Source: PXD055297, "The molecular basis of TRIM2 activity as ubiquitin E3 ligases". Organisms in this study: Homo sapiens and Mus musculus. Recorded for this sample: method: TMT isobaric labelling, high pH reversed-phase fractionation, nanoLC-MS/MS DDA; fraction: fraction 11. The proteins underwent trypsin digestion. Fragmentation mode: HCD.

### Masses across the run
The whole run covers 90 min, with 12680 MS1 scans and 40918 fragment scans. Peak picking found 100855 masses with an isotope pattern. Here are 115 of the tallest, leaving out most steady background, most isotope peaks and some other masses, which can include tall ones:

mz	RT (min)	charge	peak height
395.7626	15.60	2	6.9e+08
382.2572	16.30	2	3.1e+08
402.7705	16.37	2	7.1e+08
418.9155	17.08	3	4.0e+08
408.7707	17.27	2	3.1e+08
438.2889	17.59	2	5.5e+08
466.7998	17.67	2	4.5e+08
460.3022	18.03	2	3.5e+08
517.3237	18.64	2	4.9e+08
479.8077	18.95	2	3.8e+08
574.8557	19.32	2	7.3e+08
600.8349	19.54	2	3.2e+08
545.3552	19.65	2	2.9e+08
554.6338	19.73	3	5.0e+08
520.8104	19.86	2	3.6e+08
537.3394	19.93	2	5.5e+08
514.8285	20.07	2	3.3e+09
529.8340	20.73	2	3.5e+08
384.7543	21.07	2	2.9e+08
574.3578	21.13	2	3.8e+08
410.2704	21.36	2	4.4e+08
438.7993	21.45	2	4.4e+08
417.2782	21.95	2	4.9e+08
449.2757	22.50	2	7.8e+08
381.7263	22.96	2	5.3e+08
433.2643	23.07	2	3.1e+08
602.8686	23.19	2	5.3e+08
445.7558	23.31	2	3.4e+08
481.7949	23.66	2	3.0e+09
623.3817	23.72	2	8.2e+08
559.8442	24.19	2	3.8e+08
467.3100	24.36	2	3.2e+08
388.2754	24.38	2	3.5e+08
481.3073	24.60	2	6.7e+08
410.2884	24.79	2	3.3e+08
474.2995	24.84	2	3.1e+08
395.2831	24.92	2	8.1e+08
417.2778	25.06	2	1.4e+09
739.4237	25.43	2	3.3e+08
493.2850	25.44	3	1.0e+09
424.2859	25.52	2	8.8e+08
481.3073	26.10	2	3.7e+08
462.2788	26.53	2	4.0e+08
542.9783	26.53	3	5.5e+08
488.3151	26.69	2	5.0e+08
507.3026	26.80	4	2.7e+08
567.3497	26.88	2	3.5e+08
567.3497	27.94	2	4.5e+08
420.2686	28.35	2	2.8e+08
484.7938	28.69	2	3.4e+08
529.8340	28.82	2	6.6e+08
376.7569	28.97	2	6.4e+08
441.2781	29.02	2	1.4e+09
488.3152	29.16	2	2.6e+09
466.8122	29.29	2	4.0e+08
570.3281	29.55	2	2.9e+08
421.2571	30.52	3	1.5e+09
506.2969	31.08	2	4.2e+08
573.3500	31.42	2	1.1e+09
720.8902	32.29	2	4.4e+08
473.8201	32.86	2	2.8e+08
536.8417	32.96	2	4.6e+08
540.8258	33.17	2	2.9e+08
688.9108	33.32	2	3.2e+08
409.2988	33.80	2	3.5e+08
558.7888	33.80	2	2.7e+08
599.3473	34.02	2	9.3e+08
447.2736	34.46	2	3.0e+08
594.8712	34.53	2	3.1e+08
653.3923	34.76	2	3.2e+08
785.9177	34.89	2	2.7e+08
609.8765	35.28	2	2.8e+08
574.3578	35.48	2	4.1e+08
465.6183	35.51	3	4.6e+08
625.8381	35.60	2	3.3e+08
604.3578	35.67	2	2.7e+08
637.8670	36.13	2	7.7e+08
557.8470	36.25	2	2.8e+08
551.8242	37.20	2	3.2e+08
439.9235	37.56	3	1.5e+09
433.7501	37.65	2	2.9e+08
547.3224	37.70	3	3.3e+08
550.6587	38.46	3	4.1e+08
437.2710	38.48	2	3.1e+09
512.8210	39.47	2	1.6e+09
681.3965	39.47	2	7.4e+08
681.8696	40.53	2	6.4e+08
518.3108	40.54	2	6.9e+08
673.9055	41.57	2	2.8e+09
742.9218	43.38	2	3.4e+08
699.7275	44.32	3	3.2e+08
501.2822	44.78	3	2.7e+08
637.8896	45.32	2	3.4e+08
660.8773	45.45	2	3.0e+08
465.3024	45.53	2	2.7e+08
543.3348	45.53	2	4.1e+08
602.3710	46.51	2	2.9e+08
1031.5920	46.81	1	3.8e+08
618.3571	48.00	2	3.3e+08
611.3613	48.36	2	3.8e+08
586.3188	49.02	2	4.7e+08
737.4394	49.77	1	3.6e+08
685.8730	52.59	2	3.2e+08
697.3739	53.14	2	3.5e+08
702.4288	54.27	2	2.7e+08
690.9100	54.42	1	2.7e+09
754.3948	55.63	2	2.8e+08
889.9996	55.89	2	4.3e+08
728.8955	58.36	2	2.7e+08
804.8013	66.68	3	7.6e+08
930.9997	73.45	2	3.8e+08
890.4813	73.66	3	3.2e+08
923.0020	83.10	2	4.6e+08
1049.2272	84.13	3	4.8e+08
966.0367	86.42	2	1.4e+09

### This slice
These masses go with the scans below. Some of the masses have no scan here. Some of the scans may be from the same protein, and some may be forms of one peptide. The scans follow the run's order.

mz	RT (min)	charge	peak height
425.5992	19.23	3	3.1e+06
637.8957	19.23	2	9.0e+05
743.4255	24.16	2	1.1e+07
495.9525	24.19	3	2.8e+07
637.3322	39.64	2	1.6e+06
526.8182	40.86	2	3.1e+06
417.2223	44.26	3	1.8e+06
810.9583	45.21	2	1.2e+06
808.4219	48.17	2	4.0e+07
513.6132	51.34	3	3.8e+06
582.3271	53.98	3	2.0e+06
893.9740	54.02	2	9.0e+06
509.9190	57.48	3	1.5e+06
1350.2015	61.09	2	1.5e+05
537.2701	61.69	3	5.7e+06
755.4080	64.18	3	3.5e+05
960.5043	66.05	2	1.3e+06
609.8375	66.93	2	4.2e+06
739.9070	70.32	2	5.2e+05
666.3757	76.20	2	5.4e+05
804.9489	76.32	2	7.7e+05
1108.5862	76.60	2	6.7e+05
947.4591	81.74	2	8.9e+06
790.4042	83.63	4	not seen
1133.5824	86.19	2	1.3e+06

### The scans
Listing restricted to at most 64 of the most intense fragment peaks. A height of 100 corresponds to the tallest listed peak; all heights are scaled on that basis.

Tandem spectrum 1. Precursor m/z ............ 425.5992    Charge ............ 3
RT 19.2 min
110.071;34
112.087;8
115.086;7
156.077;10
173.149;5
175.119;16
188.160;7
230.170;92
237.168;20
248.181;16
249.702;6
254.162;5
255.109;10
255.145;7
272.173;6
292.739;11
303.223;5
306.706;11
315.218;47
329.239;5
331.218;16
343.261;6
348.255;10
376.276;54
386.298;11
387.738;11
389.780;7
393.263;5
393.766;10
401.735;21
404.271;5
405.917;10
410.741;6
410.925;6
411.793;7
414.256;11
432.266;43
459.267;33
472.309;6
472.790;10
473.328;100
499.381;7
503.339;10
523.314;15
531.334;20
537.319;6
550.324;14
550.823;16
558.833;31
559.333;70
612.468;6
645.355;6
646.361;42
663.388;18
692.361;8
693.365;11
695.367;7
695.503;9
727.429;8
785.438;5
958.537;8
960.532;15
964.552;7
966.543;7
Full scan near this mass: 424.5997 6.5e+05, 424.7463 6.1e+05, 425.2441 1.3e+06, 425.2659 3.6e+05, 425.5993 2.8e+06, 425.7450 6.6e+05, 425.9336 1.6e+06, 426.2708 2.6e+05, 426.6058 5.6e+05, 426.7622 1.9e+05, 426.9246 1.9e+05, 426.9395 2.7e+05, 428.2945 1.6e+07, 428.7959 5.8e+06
Likeliest peptide: (tmt)-TTVDRPK(tmt)
Probability correct: 99%
From: Sorbin and SH3 domain-containing protein 2 (Sorbs2, Q3UTJ2)
Labelled peaks: 112.087 = imm(R-NH3) | 230.170 = whole tag | 237.168 = y2 2+ | 254.162 = int RP | 303.223 = a1 | 306.706 = y3-NH3 2+ | 315.218 = y3 2+ | 331.218 = b1 | 376.276 = y1 | 401.735 = b5 2+ | 404.271 = a2 | 414.256 = b2-H2O | 432.266 = b2 | 472.790 = y6 2+ | 473.328 = y2 | 503.339 = a3 | 531.334 = b3 | 646.361 = b4 | 727.429 = y4-NH3 | 785.438 = b5-NH3

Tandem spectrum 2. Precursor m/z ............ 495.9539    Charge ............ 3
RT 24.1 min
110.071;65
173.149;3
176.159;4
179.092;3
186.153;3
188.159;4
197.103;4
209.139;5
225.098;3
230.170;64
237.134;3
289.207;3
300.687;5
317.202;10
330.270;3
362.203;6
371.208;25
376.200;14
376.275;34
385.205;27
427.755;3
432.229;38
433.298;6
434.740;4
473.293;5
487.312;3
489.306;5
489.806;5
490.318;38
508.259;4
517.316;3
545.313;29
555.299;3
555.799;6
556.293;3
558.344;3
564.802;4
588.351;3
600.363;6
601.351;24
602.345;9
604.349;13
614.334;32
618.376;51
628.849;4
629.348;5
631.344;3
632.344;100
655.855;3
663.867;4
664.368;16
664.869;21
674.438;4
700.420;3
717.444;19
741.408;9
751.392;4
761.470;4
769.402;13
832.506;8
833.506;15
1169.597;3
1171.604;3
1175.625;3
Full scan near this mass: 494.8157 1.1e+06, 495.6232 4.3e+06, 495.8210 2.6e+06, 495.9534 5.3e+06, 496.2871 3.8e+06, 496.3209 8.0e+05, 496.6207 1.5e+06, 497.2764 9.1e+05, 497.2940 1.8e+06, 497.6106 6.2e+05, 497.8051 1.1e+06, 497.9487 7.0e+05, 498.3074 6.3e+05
Likeliest peptide: (tmt)-SDLSHVQNK(tmt)
Probability correct: 99%
From: Heterogeneous nuclear ribonucleoprotein R (HNRNPR, O43390, Homo sapiens) (or a close relative)
Labelled peaks: 110.071 = imm(H) | 197.103 = int SH-CO | 209.139 = int HV-CO | 225.098 = int SH | 230.170 = whole tag | 237.134 = int HV | 289.207 = a1 | 317.202 = b1 | 376.200 = b5-H2O 2+ | 376.275 = y1 | 385.205 = b5 2+ | 427.755 = y5 2+ | 432.229 = b2 | 434.740 = b6 2+ | 473.293 = y2-NH3 | 490.318 = y2 | 517.316 = a3 | 545.313 = b3 | 600.363 = y3-H2O | 601.351 = y3-NH3 | 604.349 = a4 | 614.334 = b4-H2O | 618.376 = y3 | 632.344 = b4 | 700.420 = y4-NH3 | 717.444 = y4 | 741.408 = a5 | 751.392 = b5-H2O | 769.402 = b5

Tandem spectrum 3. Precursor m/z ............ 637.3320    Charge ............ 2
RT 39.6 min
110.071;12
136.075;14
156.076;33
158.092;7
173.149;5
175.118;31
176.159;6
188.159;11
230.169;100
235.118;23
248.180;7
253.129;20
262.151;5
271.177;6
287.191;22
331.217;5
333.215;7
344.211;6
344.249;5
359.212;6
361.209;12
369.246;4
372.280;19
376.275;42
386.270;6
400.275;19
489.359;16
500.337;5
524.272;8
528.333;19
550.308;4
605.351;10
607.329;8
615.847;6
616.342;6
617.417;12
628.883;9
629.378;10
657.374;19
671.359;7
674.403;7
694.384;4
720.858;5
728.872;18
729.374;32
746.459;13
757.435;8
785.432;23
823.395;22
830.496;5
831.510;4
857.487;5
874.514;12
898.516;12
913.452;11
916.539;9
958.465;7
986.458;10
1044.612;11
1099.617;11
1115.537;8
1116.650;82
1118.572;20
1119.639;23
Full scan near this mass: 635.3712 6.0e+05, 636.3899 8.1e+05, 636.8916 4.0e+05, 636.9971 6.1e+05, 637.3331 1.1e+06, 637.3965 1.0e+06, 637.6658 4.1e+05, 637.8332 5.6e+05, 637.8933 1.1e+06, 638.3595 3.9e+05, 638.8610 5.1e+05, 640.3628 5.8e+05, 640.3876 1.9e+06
Likeliest peptide: (tmt)-MYNQGYIR
Probability correct: 65%
From: NADH dehydrogenase [ubiquinone] 1 alpha subcomplex subunit 10, mitochondrial (Ndufa10, Q99LC3), if the peptide is right
Labelled peaks: 136.075 = imm(Y) | 158.092 = y1-NH3 | 175.118 = y1 | 230.169 = whole tag | 271.177 = y2-NH3 | 333.215 = a1 | 361.209 = b1 | 524.272 = b2 | 823.395 = b5 | 913.452 = y7 | 958.465 = a6 | 986.458 = b6

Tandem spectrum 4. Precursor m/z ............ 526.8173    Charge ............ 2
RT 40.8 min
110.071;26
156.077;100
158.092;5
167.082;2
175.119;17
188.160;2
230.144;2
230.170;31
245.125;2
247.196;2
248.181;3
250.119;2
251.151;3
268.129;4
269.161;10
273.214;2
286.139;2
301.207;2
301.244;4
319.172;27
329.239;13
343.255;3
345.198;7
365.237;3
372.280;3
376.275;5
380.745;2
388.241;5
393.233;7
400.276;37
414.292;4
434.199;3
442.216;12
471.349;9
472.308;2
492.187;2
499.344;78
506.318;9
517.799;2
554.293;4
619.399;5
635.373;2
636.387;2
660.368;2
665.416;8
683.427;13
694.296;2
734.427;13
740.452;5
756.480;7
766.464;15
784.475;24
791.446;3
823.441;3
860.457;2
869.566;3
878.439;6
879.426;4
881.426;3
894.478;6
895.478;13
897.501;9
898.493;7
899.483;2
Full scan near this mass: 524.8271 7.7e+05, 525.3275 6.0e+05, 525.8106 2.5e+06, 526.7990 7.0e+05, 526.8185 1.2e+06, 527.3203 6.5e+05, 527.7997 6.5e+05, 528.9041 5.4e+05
Likeliest peptide: (tmt)-VAVPSTIH
Probability correct: 98%
From: Aconitate hydratase, mitochondrial (Aco2, Q99KI0)
Labelled peaks: 110.071 = imm(H) | 156.077 = y1 | 230.170 = whole tag | 251.151 = y2-H2O | 268.129 = int PST-H2O | 269.161 = y2 | 286.139 = int PST | 301.244 = a1 | 329.239 = b1 | 372.280 = a2 | 400.276 = b2 | 471.349 = a3 | 499.344 = b3 | 554.293 = y5 | 665.416 = b5-H2O | 683.427 = b5 | 756.480 = a6 | 766.464 = b6-H2O | 784.475 = b6

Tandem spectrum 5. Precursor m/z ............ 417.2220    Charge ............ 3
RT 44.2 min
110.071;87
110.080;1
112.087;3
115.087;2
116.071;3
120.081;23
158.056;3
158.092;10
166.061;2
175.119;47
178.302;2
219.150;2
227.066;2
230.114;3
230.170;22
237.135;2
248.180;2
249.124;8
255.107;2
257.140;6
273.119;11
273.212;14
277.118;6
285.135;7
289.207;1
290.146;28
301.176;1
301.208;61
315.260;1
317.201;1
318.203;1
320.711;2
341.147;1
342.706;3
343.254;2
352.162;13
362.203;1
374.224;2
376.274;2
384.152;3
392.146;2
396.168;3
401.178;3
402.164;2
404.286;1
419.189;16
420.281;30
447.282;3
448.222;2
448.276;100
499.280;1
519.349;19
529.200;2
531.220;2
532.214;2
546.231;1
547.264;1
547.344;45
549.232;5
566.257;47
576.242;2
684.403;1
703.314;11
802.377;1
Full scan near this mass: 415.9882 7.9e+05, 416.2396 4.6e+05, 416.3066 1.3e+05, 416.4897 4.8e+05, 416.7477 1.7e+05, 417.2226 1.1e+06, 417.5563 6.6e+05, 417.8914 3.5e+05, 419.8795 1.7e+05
Likeliest peptide: (tmt)-AFVHFEDR
Probability correct: 99%
From: Heterogeneous nuclear ribonucleoprotein R (HNRNPR, O43390, Homo sapiens)
Labelled peaks: 110.071 = imm(H) | 112.087 = imm(R-NH3) | 120.081 = imm(F) | 158.092 = y1-NH3 | 175.119 = y1 | 230.170 = whole tag | 237.135 = int VH | 249.124 = int FE-CO | 257.140 = int HF-CO | 273.119 = y2-NH3 | 273.212 = a1 | 277.118 = int FE | 285.135 = int HF | 290.146 = y2 | 301.208 = b1 | 342.706 = b4 2+ | 352.162 = y5 2+ | 392.146 = int FED | 401.178 = y3-H2O | 402.164 = y3-NH3 | 419.189 = y3 | 420.281 = a2 | 448.276 = b2 | 519.349 = a3 | 529.200 = int HFED | 547.344 = b3 | 549.232 = y4-NH3 | 566.257 = y4 | 684.403 = b4 | 703.314 = y5 | 802.377 = y6

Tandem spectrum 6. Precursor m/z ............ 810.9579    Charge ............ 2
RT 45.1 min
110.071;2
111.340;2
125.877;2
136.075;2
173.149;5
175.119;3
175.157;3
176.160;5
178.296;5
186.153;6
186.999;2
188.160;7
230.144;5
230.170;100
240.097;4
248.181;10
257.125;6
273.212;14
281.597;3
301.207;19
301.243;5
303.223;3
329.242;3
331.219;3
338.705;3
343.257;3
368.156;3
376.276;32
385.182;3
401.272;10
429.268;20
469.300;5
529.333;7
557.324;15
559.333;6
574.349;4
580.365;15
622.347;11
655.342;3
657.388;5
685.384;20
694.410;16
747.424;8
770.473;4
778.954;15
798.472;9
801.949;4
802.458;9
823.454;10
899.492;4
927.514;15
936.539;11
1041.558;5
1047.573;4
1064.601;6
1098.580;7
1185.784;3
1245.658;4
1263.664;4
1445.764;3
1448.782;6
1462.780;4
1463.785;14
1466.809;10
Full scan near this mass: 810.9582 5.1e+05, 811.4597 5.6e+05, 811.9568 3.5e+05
Likeliest peptide: (tmt)-AQQQLENGFK(tmt)
Probability correct: 99%
From: Cdc42-interacting protein 4 (Trip10, Q8CJ53)
Labelled peaks: 230.170 = whole tag | 257.125 = int QQ | 273.212 = a1 | 301.207 = b1 | 376.276 = y1 | 385.182 = int QQQ | 401.272 = a2 | 429.268 = b2 | 529.333 = a3 | 557.324 = b3 | 580.365 = y3 | 657.388 = a4 | 685.384 = b4 | 694.410 = y4 | 770.473 = a5 | 798.472 = b5 | 801.949 = prec-H2O 2+ | 802.458 = prec-NH3 2+ | 823.454 = y5 | 927.514 = b6 | 936.539 = y6 | 1041.558 = b7 | 1047.573 = y7-NH3 | 1064.601 = y7 | 1098.580 = b8 | 1245.658 = b9

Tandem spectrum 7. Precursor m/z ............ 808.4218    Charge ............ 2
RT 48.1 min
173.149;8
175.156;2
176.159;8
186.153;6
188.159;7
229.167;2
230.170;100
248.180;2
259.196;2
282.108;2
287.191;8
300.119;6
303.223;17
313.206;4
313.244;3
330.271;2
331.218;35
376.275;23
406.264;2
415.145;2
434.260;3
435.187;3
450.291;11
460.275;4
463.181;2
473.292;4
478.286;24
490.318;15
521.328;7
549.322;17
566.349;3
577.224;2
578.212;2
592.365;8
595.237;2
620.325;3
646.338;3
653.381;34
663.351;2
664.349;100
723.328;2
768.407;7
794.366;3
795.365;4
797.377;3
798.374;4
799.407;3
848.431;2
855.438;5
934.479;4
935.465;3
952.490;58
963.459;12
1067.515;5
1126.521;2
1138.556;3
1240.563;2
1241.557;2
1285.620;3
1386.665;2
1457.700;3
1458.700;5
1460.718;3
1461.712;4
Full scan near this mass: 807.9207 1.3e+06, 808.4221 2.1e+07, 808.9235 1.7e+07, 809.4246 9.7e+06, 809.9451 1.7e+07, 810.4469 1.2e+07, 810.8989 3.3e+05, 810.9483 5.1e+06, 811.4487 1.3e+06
Likeliest peptide: (tmt)-TFADPSDYNK(tmt)
Probability correct: 99%
From: Aconitate hydratase, mitochondrial (Aco2, Q99KI0)
Labelled peaks: 230.170 = whole tag | 282.108 = int DPS-H2O | 300.119 = int DPS | 303.223 = a1 | 331.218 = b1 | 376.275 = y1 | 415.145 = int DPSD | 450.291 = a2 | 460.275 = b2-H2O | 463.181 = int PSDY | 473.292 = y2-NH3 | 478.286 = b2 | 490.318 = y2 | 521.328 = a3 | 549.322 = b3 | 577.224 = int PSDYN | 646.338 = b4-H2O | 653.381 = y3 | 664.349 = b4 | 768.407 = y4 | 799.407 = prec-H2O 2+ | 848.431 = b6 | 855.438 = y5 | 934.479 = y6-H2O | 935.465 = y6-NH3 | 952.490 = y6 | 963.459 = b7 | 1067.515 = y7 | 1126.521 = b8 | 1138.556 = y8 | 1240.563 = b9 | 1241.557 = b9 M+1 | 1285.620 = y9

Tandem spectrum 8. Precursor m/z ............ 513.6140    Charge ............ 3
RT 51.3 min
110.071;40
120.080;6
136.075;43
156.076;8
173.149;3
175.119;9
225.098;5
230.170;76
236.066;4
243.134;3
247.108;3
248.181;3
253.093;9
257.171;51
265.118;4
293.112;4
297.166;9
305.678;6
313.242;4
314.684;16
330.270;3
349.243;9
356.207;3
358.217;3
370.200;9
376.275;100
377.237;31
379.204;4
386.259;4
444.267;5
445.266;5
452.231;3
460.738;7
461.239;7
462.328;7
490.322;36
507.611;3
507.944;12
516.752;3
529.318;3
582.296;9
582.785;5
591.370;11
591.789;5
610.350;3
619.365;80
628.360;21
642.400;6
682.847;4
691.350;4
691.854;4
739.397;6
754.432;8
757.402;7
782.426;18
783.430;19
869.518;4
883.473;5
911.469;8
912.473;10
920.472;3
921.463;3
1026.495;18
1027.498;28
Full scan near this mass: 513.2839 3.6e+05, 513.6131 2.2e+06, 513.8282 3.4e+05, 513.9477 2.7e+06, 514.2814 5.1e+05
Likeliest peptide: (tmt)-FLEYEDHK(tmt)
Probability correct: 99%
From: Heterogeneous nuclear ribonucleoprotein R (HNRNPR, O43390, Homo sapiens) (or a close relative)
Labelled peaks: 110.071 = imm(H) | 120.080 = imm(F) | 136.075 = imm(Y) | 225.098 = int DH-CO | 230.170 = whole tag | 243.134 = int LE | 253.093 = int DH | 257.171 = y2 2+ | 265.118 = int EY-CO | 293.112 = int EY | 305.678 = y3-H2O 2+ | 314.684 = y3 2+ | 349.243 = a1 | 370.200 = y4-H2O 2+ | 376.275 = y1 | 377.237 = b1 | 379.204 = y4 2+ | 460.738 = y5 2+ | 461.239 = y5 2+ M+1 | 462.328 = a2 | 490.322 = b2 | 507.611 = prec-H2O 3+ | 591.370 = a3 | 610.350 = y3-H2O | 619.365 = b3 | 628.360 = y3 | 739.397 = y4-H2O | 754.432 = a4 | 757.402 = y4 | 782.426 = b4 | 783.430 = b4 M+1 | 883.473 = a5 | 911.469 = b5 | 920.472 = y5 | 1026.495 = b6

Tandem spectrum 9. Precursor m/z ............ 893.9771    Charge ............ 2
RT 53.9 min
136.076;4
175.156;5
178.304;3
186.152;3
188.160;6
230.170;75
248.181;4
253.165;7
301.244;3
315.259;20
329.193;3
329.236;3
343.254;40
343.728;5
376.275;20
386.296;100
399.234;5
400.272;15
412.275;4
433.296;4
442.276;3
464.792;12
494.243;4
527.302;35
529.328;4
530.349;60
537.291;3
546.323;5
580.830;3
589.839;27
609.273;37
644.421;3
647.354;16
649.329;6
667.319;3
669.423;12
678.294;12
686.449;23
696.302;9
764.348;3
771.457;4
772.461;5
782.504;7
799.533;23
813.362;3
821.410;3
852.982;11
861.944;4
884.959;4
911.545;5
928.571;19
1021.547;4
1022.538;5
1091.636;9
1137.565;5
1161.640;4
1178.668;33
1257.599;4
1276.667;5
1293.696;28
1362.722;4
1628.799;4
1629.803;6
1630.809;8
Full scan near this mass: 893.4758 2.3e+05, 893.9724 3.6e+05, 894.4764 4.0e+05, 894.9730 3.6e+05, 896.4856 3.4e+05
Likeliest peptide: (tmt)-LC(triox)DSYEIRPGK(tmt)
Probability correct: 90%
From: Heterogeneous nuclear ribonucleoprotein R (HNRNPR, O43390, Homo sapiens)
Labelled peaks: 136.076 = imm(Y) | 230.170 = whole tag | 315.259 = a1 | 343.254 = b1 | 376.275 = y1 | 399.234 = int EIR | 400.272 = y5 2+ | 433.296 = y2 | 464.792 = y6 2+ | 494.243 = b2 | 530.349 = y3 | 546.323 = y7 2+ | 580.830 = y8-H2O 2+ | 589.839 = y8 2+ | 609.273 = b3 | 647.354 = y9 2+ | 669.423 = y4-NH3 | 678.294 = b4-H2O | 686.449 = y4 | 696.302 = b4 | 782.504 = y5-NH3 | 799.533 = y5 | 884.959 = prec-H2O 2+ | 911.545 = y6-NH3 | 928.571 = y6 | 1091.636 = y7 | 1161.640 = y8-NH3 | 1178.668 = y8 | 1257.599 = b8 | 1276.667 = y9-NH3 | 1293.696 = y9

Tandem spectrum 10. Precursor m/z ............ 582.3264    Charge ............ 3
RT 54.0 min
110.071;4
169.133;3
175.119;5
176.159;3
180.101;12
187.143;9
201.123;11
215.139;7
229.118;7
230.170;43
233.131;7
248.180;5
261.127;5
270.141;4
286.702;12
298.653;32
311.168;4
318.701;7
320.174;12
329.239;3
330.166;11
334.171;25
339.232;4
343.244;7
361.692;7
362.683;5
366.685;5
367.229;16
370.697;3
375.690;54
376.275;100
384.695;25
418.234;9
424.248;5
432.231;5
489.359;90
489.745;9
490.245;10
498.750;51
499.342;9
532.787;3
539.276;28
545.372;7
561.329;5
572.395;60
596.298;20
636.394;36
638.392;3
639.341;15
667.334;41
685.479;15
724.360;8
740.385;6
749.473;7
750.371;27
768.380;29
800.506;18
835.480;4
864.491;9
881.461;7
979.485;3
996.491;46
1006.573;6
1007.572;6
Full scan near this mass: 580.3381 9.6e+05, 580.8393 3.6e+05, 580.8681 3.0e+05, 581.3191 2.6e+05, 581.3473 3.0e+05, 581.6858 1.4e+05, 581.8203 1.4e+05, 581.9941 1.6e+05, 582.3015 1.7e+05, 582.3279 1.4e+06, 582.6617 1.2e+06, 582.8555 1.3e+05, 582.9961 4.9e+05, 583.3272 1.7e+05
Likeliest peptide: (tmt)-HGDGATLDIM(ox)LK(tmt)
Probability correct: 99%
From: Puromycin-sensitive aminopeptidase (Npepps, Q11011)
Labelled peaks: 110.071 = imm(H) | 187.143 = int TL-CO | 201.123 = int LD-CO | 215.139 = int TL | 229.118 = int LD | 230.170 = whole tag | 233.131 = int IM(ox)-CO | 261.127 = int IM(ox) | 270.141 = b3 2+ | 286.702 = y3-CH4SO 2+ | 298.653 = b4 2+ | 318.701 = y3 2+ | 330.166 = int TLD | 334.171 = b5 2+ | 339.232 = a1 | 367.229 = b1 | 375.690 = b6-H2O 2+ | 376.275 = y1 | 384.695 = b6 2+ | 424.248 = b2 | 432.231 = b7-H2O 2+ | 489.359 = y2 | 489.745 = b8-H2O 2+ | 490.245 = b8-H2O 2+ M+1 | 498.750 = b8 2+ | 539.276 = b3 | 572.395 = y3-CH4SO | 596.298 = b4 | 636.394 = y3 | 639.341 = a5 | 667.334 = b5 | 685.479 = y4-CH4SO | 740.385 = a6 | 749.473 = y4 | 750.371 = b6-H2O | 768.380 = b6 | 800.506 = y5-CH4SO | 881.461 = b7 | 996.491 = b8

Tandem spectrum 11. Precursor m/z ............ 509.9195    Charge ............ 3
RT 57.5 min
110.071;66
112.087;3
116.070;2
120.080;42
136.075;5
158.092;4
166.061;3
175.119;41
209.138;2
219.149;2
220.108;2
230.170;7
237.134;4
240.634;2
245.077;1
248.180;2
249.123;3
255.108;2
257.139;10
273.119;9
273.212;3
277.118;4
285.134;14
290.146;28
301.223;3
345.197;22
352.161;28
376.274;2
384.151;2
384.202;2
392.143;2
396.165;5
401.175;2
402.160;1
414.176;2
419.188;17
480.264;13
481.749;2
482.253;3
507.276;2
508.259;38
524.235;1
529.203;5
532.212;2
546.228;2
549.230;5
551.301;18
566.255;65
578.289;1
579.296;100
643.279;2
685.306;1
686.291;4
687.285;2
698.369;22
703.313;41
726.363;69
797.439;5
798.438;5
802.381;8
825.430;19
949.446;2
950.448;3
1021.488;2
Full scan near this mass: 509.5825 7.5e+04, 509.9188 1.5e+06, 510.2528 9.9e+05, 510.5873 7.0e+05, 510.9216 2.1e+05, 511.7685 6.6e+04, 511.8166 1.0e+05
Relative to scan 5, the neutral mass is about 278.09 Da heavier. Shared peaks include scan 5's y1, y2, y3, y4, y5, y5 2+ and y6. Moved by the same mass, divided by the ion's charge: that scan's b1 to 579.296 (b3 here), b2 to 726.363 (b4 here), b3 to 825.430 (b5 here), b4 2+ to 481.749 (b6 2+ here).
Likeliest peptide: (tmt)-DYAFVHFEDR
Probability correct: 99%
From: Heterogeneous nuclear ribonucleoprotein R (HNRNPR, O43390, Homo sapiens)
Labelled peaks: 110.071 = imm(H) | 112.087 = imm(R-NH3) | 120.080 = imm(F) | 136.075 = imm(Y) | 158.092 = y1-NH3 | 175.119 = y1 | 209.138 = int VH-CO | 230.170 = whole tag | 237.134 = int VH | 245.077 = int ED | 249.123 = int FE-CO | 257.139 = int HF-CO | 273.119 = y2-NH3 | 277.118 = int FE | 285.134 = int HF | 290.146 = y2 | 345.197 = b1 | 352.161 = y5 2+ | 384.202 = int FVH | 392.143 = int FED | 396.165 = int HFE-H2O | 401.175 = y3-H2O | 402.160 = y3-NH3 | 414.176 = int HFE | 419.188 = y3 | 480.264 = a2 | 481.749 = b6 2+ | 508.259 = b2 | 529.203 = int HFED | 549.230 = y4-NH3 | 551.301 = a3 | 566.255 = y4 | 579.296 = b3 | 685.306 = y5-H2O | 686.291 = y5-NH3 | 698.369 = a4 | 703.313 = y5 | 726.363 = b4 | 797.439 = a5 | 798.438 = a5 M+1 | 802.381 = y6 | 825.430 = b5 | 949.446 = y7

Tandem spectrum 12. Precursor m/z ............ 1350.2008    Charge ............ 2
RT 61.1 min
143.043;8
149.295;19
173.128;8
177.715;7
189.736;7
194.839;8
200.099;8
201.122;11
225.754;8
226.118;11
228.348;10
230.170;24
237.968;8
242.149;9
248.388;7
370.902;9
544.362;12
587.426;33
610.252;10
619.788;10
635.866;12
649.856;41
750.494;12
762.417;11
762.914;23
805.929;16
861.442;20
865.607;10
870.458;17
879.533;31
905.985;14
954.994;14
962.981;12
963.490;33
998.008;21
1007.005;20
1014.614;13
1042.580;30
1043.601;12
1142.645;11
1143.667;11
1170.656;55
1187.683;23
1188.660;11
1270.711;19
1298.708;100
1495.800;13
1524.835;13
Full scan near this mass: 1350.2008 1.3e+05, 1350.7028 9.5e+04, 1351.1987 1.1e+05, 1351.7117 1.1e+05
Likeliest peptide: (tmt)-K(tmt)YEYQQPQSQADSVQLSLE
Probability correct: 90%
From: Small integral membrane protein 19 (Smim19, Q80ZU4)
Labelled peaks: 230.170 = whole tag | 587.426 = b1 | 750.494 = b2 | 805.929 = b9 2+ | 861.442 = b10-NH3 2+ | 879.533 = b3 | 962.981 = b12 2+ | 998.008 = b13-NH3 2+ | 1042.580 = b4 | 1170.656 = b5 | 1270.711 = a6 | 1298.708 = b6

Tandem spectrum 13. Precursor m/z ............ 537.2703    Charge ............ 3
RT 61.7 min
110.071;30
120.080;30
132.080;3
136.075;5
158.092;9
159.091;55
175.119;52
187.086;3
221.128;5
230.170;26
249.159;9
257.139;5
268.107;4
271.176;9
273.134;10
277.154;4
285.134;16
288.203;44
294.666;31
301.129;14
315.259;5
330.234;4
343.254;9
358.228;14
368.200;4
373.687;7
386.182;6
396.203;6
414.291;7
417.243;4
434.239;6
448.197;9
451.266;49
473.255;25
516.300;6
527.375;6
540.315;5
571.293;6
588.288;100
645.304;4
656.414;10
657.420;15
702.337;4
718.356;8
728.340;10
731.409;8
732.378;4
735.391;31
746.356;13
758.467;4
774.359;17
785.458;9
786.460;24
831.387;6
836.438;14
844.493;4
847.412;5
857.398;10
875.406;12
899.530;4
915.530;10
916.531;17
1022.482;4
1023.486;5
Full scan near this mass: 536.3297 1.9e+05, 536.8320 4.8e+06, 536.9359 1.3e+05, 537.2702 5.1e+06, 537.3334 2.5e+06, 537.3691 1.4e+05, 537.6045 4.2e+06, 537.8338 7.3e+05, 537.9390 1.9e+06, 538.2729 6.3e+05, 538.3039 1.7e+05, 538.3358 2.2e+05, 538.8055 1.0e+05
Likeliest peptide: (tmt)-QDDWTFHYLR
Probability correct: 99%
From: NADH dehydrogenase [ubiquinone] 1 alpha subcomplex subunit 10, mitochondrial (Ndufa10, Q99LC3)
Labelled peaks: 110.071 = imm(H) | 120.080 = imm(F) | 136.075 = imm(Y) | 158.092 = y1-NH3 | 159.091 = imm(W) | 175.119 = y1 | 230.170 = whole tag | 249.159 = int YL-CO | 257.139 = int FH-CO | 271.176 = y2-NH3 | 273.134 = int HY-CO | 277.154 = int YL | 285.134 = int FH | 288.203 = y2 | 294.666 = y4 2+ | 301.129 = int HY | 330.234 = a1 | 358.228 = b1 | 368.200 = y5 2+ | 386.182 = int TFH | 434.239 = y3-NH3 | 448.197 = int FHY | 451.266 = y3 | 473.255 = b2 | 571.293 = y4-NH3 | 588.288 = b3 | 735.391 = y5 | 774.359 = b4 | 836.438 = y6 | 847.412 = a5 | 857.398 = b5-H2O | 875.406 = b5 | 1022.482 = b6 | 1023.486 = b6 M+1

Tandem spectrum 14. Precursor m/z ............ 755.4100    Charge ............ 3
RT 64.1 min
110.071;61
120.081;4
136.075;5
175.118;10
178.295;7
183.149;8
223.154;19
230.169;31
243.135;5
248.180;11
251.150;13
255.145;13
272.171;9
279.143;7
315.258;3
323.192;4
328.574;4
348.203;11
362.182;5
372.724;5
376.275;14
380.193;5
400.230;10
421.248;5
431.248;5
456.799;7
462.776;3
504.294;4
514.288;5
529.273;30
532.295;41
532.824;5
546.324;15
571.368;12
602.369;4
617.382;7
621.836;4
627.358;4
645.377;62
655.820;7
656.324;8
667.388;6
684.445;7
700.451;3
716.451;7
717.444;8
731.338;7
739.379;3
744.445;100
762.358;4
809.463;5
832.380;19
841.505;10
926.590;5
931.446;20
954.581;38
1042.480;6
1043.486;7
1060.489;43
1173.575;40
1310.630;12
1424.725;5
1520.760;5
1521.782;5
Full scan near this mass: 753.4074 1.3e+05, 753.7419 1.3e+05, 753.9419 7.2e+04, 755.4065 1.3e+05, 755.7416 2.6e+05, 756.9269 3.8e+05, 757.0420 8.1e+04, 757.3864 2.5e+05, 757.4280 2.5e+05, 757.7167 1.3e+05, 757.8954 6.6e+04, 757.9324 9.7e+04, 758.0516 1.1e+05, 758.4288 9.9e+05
Likeliest peptide: (tmt)-SNTLVPIHIEVTSDEQPR
Probability correct: 99%
From: Sorbin and SH3 domain-containing protein 2 (Sorbs2, Q3UTJ2)
Labelled peaks: 110.071 = imm(H) | 175.118 = y1 | 223.154 = int IH-CO | 230.169 = whole tag | 243.135 = int IE | 251.150 = int IH | 255.145 = y2-NH3 | 272.171 = y2 | 348.203 = int PIH | 362.182 = int HIE-H2O | 380.193 = int HIE | 400.230 = y3 | 431.248 = b2 | 504.294 = a3 | 529.273 = y4 | 532.295 = b3 | 546.324 = b8 2+ | 617.382 = a4 | 645.377 = b4 | 655.820 = y11 2+ | 656.324 = y11 2+ M+1 | 667.388 = b10 2+ | 716.451 = a5 | 731.338 = y6 | 744.445 = b5 | 832.380 = y7 | 841.505 = b6 | 926.590 = a7 | 931.446 = y8 | 954.581 = b7 | 1042.480 = y9-H2O | 1043.486 = y9-H2O M+1 | 1060.489 = y9 | 1173.575 = y10 | 1310.630 = y11 | 1520.760 = y13

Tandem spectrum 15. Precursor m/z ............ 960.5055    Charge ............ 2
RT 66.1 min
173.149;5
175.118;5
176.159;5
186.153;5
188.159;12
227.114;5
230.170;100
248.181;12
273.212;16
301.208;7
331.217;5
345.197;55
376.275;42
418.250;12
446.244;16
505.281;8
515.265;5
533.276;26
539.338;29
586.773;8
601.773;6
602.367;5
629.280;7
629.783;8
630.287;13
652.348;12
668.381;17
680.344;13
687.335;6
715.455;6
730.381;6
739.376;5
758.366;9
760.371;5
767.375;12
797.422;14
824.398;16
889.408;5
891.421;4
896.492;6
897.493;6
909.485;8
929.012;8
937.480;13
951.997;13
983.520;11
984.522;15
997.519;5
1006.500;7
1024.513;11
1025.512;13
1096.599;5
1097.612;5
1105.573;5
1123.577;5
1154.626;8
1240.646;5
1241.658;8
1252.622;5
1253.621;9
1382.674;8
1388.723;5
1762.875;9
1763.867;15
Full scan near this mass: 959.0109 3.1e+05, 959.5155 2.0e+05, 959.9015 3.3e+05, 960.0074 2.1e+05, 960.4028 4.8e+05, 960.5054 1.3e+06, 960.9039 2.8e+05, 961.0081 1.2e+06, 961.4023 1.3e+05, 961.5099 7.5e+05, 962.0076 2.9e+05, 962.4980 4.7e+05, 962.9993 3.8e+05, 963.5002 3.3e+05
Likeliest peptide: (tmt)-DTSFSGLSVEEYK(tmt)
Probability correct: 99%
From: Ubiquinol-cytochrome c reductase complex assembly factor 2 (Uqcc2, Q9CQY6)
Labelled peaks: 230.170 = whole tag | 345.197 = b1 | 376.275 = y1 | 418.250 = a2 | 446.244 = b2 | 505.281 = a3 | 515.265 = b3-H2O | 533.276 = b3 | 539.338 = y2 | 652.348 = a4 | 668.381 = y3 | 680.344 = b4 | 739.376 = a5 | 767.375 = b5 | 797.422 = y4 | 824.398 = b6 | 896.492 = y5 | 897.493 = y5 M+1 | 909.485 = a7 | 937.480 = b7 | 951.997 = prec-NH3 2+ | 983.520 = y6 | 1006.500 = b8-H2O | 1024.513 = b8 | 1025.512 = b8 M+1 | 1096.599 = y7 | 1105.573 = b9-H2O | 1123.577 = b9 | 1252.622 = b10

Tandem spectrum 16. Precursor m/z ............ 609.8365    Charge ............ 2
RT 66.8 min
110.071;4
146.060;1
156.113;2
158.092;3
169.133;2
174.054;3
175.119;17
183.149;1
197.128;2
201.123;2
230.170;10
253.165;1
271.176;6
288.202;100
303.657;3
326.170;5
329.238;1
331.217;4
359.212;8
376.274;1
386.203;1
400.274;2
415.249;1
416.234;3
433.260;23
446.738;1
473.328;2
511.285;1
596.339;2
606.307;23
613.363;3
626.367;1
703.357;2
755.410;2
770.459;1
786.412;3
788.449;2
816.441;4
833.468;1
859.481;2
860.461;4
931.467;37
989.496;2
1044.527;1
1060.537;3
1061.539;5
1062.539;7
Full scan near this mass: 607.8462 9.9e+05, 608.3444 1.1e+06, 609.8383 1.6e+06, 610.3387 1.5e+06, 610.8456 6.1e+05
Likeliest peptide: (tmt)-EGW(kyn)PLDIR
Probability correct: 90%
From: Aconitate hydratase, mitochondrial (Aco2, Q99KI0)
Labelled peaks: 158.092 = y1-NH3 | 175.119 = y1 | 230.170 = whole tag | 271.176 = y2-NH3 | 288.202 = y2 | 326.170 = int PLD | 331.217 = a1 | 359.212 = b1 | 386.203 = y3-NH3 | 416.234 = b2 | 596.339 = y5-NH3 | 606.307 = b3 | 613.363 = y5 | 703.357 = b4 | 786.412 = y6-NH3 | 788.449 = a5 | 816.441 = b5 | 860.461 = y7 | 931.467 = b6

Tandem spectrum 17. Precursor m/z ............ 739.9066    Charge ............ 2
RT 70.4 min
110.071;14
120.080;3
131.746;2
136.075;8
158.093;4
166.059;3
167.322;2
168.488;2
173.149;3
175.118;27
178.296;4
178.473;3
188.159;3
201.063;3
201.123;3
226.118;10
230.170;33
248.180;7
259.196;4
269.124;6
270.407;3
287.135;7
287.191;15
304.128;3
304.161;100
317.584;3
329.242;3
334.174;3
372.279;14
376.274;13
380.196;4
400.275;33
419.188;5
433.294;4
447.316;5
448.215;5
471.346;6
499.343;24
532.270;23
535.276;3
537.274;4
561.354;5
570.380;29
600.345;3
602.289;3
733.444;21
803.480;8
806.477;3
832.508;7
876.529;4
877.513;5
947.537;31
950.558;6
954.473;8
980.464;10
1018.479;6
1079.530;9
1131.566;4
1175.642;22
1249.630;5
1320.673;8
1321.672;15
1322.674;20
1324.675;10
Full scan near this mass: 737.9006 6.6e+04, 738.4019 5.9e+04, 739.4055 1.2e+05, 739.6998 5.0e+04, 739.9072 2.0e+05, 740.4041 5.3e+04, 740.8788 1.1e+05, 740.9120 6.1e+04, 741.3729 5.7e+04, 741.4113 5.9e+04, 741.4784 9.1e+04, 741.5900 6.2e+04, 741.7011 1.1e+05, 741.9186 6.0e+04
Likeliest peptide: (tmt)-GLVAYVDLDER
Probability correct: 99%
From: Heterogeneous nuclear ribonucleoprotein R (HNRNPR, O43390, Homo sapiens)
Labelled peaks: 136.075 = imm(Y) | 158.093 = y1-NH3 | 175.118 = y1 | 230.170 = whole tag | 259.196 = a1 | 287.135 = y2-NH3 | 287.191 = b1 | 304.161 = y2 | 334.174 = int VAY | 372.279 = a2 | 400.275 = b2 | 419.188 = y3 | 471.346 = a3 | 499.343 = b3 | 532.270 = y4 | 570.380 = b4 | 733.444 = b5 | 832.508 = b6 | 947.537 = b7 | 980.464 = y8 | 1079.530 = y9 | 1175.642 = b9

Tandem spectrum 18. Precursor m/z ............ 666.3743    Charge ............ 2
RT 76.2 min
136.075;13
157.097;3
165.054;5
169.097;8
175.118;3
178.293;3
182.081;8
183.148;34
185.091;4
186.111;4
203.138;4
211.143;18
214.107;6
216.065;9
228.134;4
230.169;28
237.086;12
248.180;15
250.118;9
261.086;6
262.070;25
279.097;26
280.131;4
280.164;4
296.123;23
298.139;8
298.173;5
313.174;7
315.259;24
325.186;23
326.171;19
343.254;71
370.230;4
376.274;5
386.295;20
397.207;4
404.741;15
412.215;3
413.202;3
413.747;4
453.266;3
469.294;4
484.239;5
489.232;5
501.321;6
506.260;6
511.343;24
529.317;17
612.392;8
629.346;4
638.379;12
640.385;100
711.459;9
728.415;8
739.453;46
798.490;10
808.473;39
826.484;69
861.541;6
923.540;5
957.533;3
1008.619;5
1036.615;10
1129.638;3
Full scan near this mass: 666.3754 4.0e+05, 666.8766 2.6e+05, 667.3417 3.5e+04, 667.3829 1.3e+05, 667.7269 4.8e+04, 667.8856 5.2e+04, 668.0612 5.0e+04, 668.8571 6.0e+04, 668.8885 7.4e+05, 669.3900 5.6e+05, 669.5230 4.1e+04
Likeliest peptide: (tmt)-LPAEVSPINY
Probability correct: 99%
From: Puromycin-sensitive aminopeptidase (Npepps, Q11011)
Labelled peaks: 136.075 = imm(Y) | 157.097 = int SP-CO | 169.097 = int PA | 182.081 = y1 | 183.148 = int PI-CO | 185.091 = int SP | 211.143 = int PI | 228.134 = int IN | 230.169 = whole tag | 279.097 = y2-NH3 | 280.164 = int SPI-H2O | 296.123 = y2 | 298.139 = int PAE | 298.173 = int SPI | 315.259 = a1 | 325.186 = int PIN | 343.254 = b1 | 397.207 = int PAEV | 412.215 = int SPIN | 413.202 = int EVSP | 484.239 = int PAEVS | 489.232 = y4-NH3 | 506.260 = y4 | 511.343 = b3 | 612.392 = a4 | 640.385 = b4 | 711.459 = a5 | 739.453 = b5 | 798.490 = a6 | 808.473 = b6-H2O | 826.484 = b6 | 923.540 = b7 | 1036.615 = b8

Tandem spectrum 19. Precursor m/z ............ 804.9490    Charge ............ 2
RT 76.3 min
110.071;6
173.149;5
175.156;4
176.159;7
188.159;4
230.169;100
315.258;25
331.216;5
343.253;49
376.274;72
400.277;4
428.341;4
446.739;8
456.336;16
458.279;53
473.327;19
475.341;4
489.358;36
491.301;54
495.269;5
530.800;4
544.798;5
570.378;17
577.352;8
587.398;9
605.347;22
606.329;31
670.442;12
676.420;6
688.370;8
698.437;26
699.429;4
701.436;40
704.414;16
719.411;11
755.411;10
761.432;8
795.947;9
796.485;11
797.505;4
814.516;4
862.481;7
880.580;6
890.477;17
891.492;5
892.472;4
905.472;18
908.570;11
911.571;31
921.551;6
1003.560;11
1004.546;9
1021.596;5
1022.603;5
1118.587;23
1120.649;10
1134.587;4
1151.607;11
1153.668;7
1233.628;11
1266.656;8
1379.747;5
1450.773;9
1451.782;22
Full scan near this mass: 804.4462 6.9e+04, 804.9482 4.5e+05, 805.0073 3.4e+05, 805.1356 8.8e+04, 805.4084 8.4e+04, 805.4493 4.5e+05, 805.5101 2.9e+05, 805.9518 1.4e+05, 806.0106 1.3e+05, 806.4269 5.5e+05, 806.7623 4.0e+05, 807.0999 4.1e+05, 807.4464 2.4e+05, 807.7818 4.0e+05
Likeliest peptide: (tmt)-IDFVGELN(deam)DK(tmt)
Probability correct: 99%
From: Puromycin-sensitive aminopeptidase (Npepps, Q11011) (or a close relative)
Labelled peaks: 230.169 = whole tag | 315.258 = a1 | 343.253 = b1 | 376.274 = y1 | 458.279 = b2 | 491.301 = y2 | 577.352 = a3 | 605.347 = b3 | 606.329 = y3 | 676.420 = a4 | 704.414 = b4 | 719.411 = y4 | 761.432 = b5 | 795.947 = prec-H2O 2+ | 862.481 = a6 | 890.477 = b6 | 905.472 = y6 | 1003.560 = b7 | 1004.546 = y7 | 1118.587 = b8 | 1134.587 = y8-NH3 | 1151.607 = y8 | 1233.628 = b9

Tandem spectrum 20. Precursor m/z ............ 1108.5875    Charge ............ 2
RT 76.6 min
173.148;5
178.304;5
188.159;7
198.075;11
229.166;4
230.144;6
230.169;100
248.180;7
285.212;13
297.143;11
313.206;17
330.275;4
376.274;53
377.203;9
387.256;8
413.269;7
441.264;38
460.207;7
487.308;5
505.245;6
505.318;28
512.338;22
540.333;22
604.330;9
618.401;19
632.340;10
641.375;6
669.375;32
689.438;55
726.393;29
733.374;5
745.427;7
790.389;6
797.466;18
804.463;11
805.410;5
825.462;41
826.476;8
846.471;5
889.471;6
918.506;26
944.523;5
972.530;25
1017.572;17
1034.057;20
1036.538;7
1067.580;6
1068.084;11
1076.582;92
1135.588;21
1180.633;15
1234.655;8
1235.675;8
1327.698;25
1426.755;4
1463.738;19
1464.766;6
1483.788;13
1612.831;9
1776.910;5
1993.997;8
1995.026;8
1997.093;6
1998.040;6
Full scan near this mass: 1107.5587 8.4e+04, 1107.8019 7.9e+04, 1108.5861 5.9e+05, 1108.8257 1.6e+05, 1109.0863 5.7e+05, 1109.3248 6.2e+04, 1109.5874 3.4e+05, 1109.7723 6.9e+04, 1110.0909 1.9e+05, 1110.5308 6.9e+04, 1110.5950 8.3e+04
Likeliest peptide: (tmt)-M(ox)QVEGVFYVNDALEK(tmt)
Probability correct: 99%
From: RNA-splicing ligase RtcB homolog (Rtcb, Q99LF4)
Labelled peaks: 230.169 = whole tag | 376.274 = y1 | 377.203 = b1 | 441.264 = b2-CH4SO | 487.308 = y2-H2O | 505.318 = y2 | 540.333 = b3-CH4SO | 604.330 = b3 | 618.401 = y3 | 669.375 = b4-CH4SO | 689.438 = y4 | 726.393 = b5-CH4SO | 733.374 = b4 | 790.389 = b5 | 804.463 = y5 | 825.462 = b6-CH4SO | 889.471 = b6 | 918.506 = y6 | 972.530 = b7-CH4SO | 1017.572 = y7 | 1036.538 = b7 | 1076.582 = prec-CH4SO 2+ | 1135.588 = b8-CH4SO | 1180.633 = y8 | 1234.655 = b9-CH4SO | 1327.698 = y9 | 1426.755 = y10 | 1463.738 = b11-CH4SO | 1483.788 = y11 | 1612.831 = y12

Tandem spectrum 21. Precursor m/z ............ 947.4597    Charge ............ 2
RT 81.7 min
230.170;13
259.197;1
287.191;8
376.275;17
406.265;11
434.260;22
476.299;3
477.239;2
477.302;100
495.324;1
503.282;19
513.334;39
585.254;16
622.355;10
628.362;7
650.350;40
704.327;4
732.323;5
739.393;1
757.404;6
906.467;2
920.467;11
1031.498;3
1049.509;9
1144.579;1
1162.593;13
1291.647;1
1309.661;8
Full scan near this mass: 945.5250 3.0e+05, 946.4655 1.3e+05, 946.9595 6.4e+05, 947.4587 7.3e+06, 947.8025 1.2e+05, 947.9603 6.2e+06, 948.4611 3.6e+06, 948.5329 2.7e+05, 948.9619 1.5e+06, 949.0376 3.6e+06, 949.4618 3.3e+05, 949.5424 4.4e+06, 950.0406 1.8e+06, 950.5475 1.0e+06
Against scan 8, the neutral mass is about 355.08 Da heavier. Shared peaks include that scan's y1, y3, y4 and y5. Shifted by that mass: that scan's b1 to 732.323 (b4 here).
Likeliest peptide: (tmt)-GFC(triox)FLEYEDHK(tmt)
Probability correct: 90%
From: Heterogeneous nuclear ribonucleoprotein R (HNRNPR, O43390, Homo sapiens) (or a close relative)
Labelled peaks: 230.170 = whole tag | 259.197 = a1 | 287.191 = b1 | 376.275 = y1 | 406.265 = a2 | 434.260 = b2 | 495.324 = y2-H2O | 513.334 = y2 | 585.254 = b3 | 628.362 = y3 | 704.327 = a4 | 732.323 = b4 | 739.393 = y4-H2O | 757.404 = y4 | 920.467 = y5 | 1031.498 = y6-H2O | 1049.509 = y6 | 1144.579 = y7-H2O | 1162.593 = y7 | 1291.647 = y8-H2O | 1309.661 = y8

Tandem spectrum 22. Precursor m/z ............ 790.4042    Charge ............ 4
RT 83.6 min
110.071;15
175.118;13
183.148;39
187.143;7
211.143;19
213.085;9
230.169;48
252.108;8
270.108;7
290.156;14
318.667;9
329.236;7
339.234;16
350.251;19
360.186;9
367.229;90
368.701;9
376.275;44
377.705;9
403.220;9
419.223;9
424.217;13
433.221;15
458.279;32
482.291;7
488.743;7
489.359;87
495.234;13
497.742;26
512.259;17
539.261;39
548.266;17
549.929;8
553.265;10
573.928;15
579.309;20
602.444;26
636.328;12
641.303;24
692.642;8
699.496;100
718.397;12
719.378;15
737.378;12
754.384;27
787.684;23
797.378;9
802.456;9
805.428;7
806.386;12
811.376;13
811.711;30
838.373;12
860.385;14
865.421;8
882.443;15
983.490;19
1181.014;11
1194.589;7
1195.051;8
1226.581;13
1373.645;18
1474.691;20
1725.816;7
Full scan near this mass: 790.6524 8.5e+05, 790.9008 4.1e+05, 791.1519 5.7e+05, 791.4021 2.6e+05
Likeliest peptide: (tmt)-HPNGTQETILLNHTFNETQIEW(kyn)FR
Probability correct: 85%
From: Aconitate hydratase, mitochondrial (Aco2, Q99KI0)
Labelled peaks: 110.071 = imm(H) | 175.118 = y1 | 230.169 = whole tag | 339.234 = a1 | 360.186 = b5-NH3 2+ | 367.229 = b1 | 368.701 = b5 2+ | 424.217 = b6-NH3 2+ | 433.221 = y6-NH3 2+ | 488.743 = b7-NH3 2+ | 495.234 = y3-NH3 | 512.259 = y3 | 539.261 = b8-NH3 2+ | 548.266 = y8-NH3 2+ | 641.303 = y4 | 719.378 = b5-NH3 | 754.384 = y5 | 797.378 = y12-H2O 2+ | 806.386 = y12 2+ | 865.421 = y6-NH3 | 882.443 = y6 | 983.490 = y7 | 1194.589 = b19-NH3 2+ | 1226.581 = y9 | 1373.645 = y10 | 1474.691 = y11 | 1725.816 = y13

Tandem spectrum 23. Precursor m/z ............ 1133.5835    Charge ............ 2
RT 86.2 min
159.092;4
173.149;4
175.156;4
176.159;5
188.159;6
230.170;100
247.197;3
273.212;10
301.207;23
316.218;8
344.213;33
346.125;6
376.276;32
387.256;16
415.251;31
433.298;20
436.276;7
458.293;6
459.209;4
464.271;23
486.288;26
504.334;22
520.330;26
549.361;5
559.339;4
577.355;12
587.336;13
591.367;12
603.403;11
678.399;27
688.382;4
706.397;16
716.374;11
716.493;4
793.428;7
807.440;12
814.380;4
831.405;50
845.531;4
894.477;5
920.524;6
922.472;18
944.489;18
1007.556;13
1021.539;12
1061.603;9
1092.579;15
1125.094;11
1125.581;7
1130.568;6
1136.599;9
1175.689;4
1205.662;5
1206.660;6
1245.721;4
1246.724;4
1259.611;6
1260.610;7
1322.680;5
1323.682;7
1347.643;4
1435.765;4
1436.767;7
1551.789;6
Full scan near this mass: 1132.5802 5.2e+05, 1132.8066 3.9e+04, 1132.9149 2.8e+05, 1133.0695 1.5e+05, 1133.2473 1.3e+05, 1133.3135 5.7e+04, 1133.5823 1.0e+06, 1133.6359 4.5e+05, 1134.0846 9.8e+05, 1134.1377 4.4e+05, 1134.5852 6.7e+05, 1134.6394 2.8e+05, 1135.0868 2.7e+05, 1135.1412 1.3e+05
Likeliest peptide: (tmt)-NAATEDLWESLESASGK(tmt)
Probability correct: 99%
From: Puromycin-sensitive aminopeptidase (Npepps, Q11011)
Labelled peaks: 159.092 = imm(W) | 230.170 = whole tag | 316.218 = a1 | 344.213 = b1 | 346.125 = int TED | 376.276 = y1 | 387.256 = a2 | 415.251 = b2 | 433.298 = y2 | 458.293 = a3 | 459.209 = int TEDL | 486.288 = b3 | 520.330 = y3 | 559.339 = a4 | 587.336 = b4 | 591.367 = y4 | 678.399 = y5 | 688.382 = a5 | 716.374 = b5 | 807.440 = y6 | 814.380 = b6-NH3 | 831.405 = b6 | 920.524 = y7 | 944.489 = b7 | 1007.556 = y8 | 1130.568 = b8 | 1136.599 = y9 | 1259.611 = b9 | 1260.610 = b9 M+1 | 1322.680 = y10 | 1323.682 = y10 M+1 | 1435.765 = y11

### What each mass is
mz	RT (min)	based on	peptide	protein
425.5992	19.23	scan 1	(tmt)-TTVDRPK(tmt)	Sorbs2
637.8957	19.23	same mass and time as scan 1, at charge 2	(tmt)-TTVDRPK(tmt)	Sorbs2
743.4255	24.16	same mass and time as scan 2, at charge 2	(tmt)-SDLSHVQNK(tmt)	HNRNPR (or a close relative)
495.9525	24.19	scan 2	(tmt)-SDLSHVQNK(tmt)	HNRNPR (or a close relative)
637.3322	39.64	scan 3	(tmt)-MYNQGYIR (uncertain)	Ndufa10, if the peptide is right
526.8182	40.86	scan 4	(tmt)-VAVPSTIH	Aco2
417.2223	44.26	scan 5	(tmt)-AFVHFEDR	HNRNPR
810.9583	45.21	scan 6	(tmt)-AQQQLENGFK(tmt)	Trip10
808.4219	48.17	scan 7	(tmt)-TFADPSDYNK(tmt)	Aco2
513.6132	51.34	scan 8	(tmt)-FLEYEDHK(tmt)	HNRNPR (or a close relative)
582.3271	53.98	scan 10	(tmt)-HGDGATLDIM(ox)LK(tmt)	Npepps
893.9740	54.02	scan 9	(tmt)-LC(triox)DSYEIRPGK(tmt)	HNRNPR
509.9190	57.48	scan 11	(tmt)-DYAFVHFEDR	HNRNPR
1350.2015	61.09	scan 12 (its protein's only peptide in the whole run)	(tmt)-K(tmt)YEYQQPQSQADSVQLSLE	Smim19 (rests on one peptide)
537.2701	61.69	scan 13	(tmt)-QDDWTFHYLR	Ndufa10
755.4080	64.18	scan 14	(tmt)-SNTLVPIHIEVTSDEQPR	Sorbs2
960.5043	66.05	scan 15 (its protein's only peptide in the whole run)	(tmt)-DTSFSGLSVEEYK(tmt)	Uqcc2 (rests on one peptide)
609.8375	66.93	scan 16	(tmt)-EGW(kyn)PLDIR	Aco2
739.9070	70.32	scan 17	(tmt)-GLVAYVDLDER	HNRNPR
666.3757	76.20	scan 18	(tmt)-LPAEVSPINY	Npepps
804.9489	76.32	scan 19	(tmt)-IDFVGELN(deam)DK(tmt)	Npepps (or a close relative)
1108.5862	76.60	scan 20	(tmt)-M(ox)QVEGVFYVNDALEK(tmt)	Rtcb
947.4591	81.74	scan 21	(tmt)-GFC(triox)FLEYEDHK(tmt)	HNRNPR (or a close relative)
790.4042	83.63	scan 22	(tmt)-HPNGTQETILLNHTFNETQIEW(kyn)FR	Aco2
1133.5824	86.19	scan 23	(tmt)-NAATEDLWESLESASGK(tmt)	Npepps

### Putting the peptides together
- Scans 1 and 14: 2 peptides of Sorbin and SH3 domain-containing protein 2 (Sorbs2, Q3UTJ2). These scans cover residues 189-195 and 653-670 of its 1180 residues.
- Scans 2, 5, 8, 9, 11, 17 and 21: 7 peptides of Heterogeneous nuclear ribonucleoprotein R (HNRNPR, O43390, Homo sapiens). These scans cover residues 53-63, 86-94, 225-235, 290-300 and 375-384 of its 633 residues. 3 of the peptides could also come from a close relative.
- Scans 4, 7, 16 and 22: 4 peptides of Aconitate hydratase, mitochondrial (Aco2, Q99KI0). These scans cover residues 118-125, 371-378, 708-717 and 744-767 of its 780 residues.
- Scans 10, 18, 19 and 23: 4 peptides of Puromycin-sensitive aminopeptidase (Npepps, Q11011). These scans cover residues 55-64, 147-156, 473-489 and 755-766 of its 920 residues. 1 of the peptides could also come from a close relative.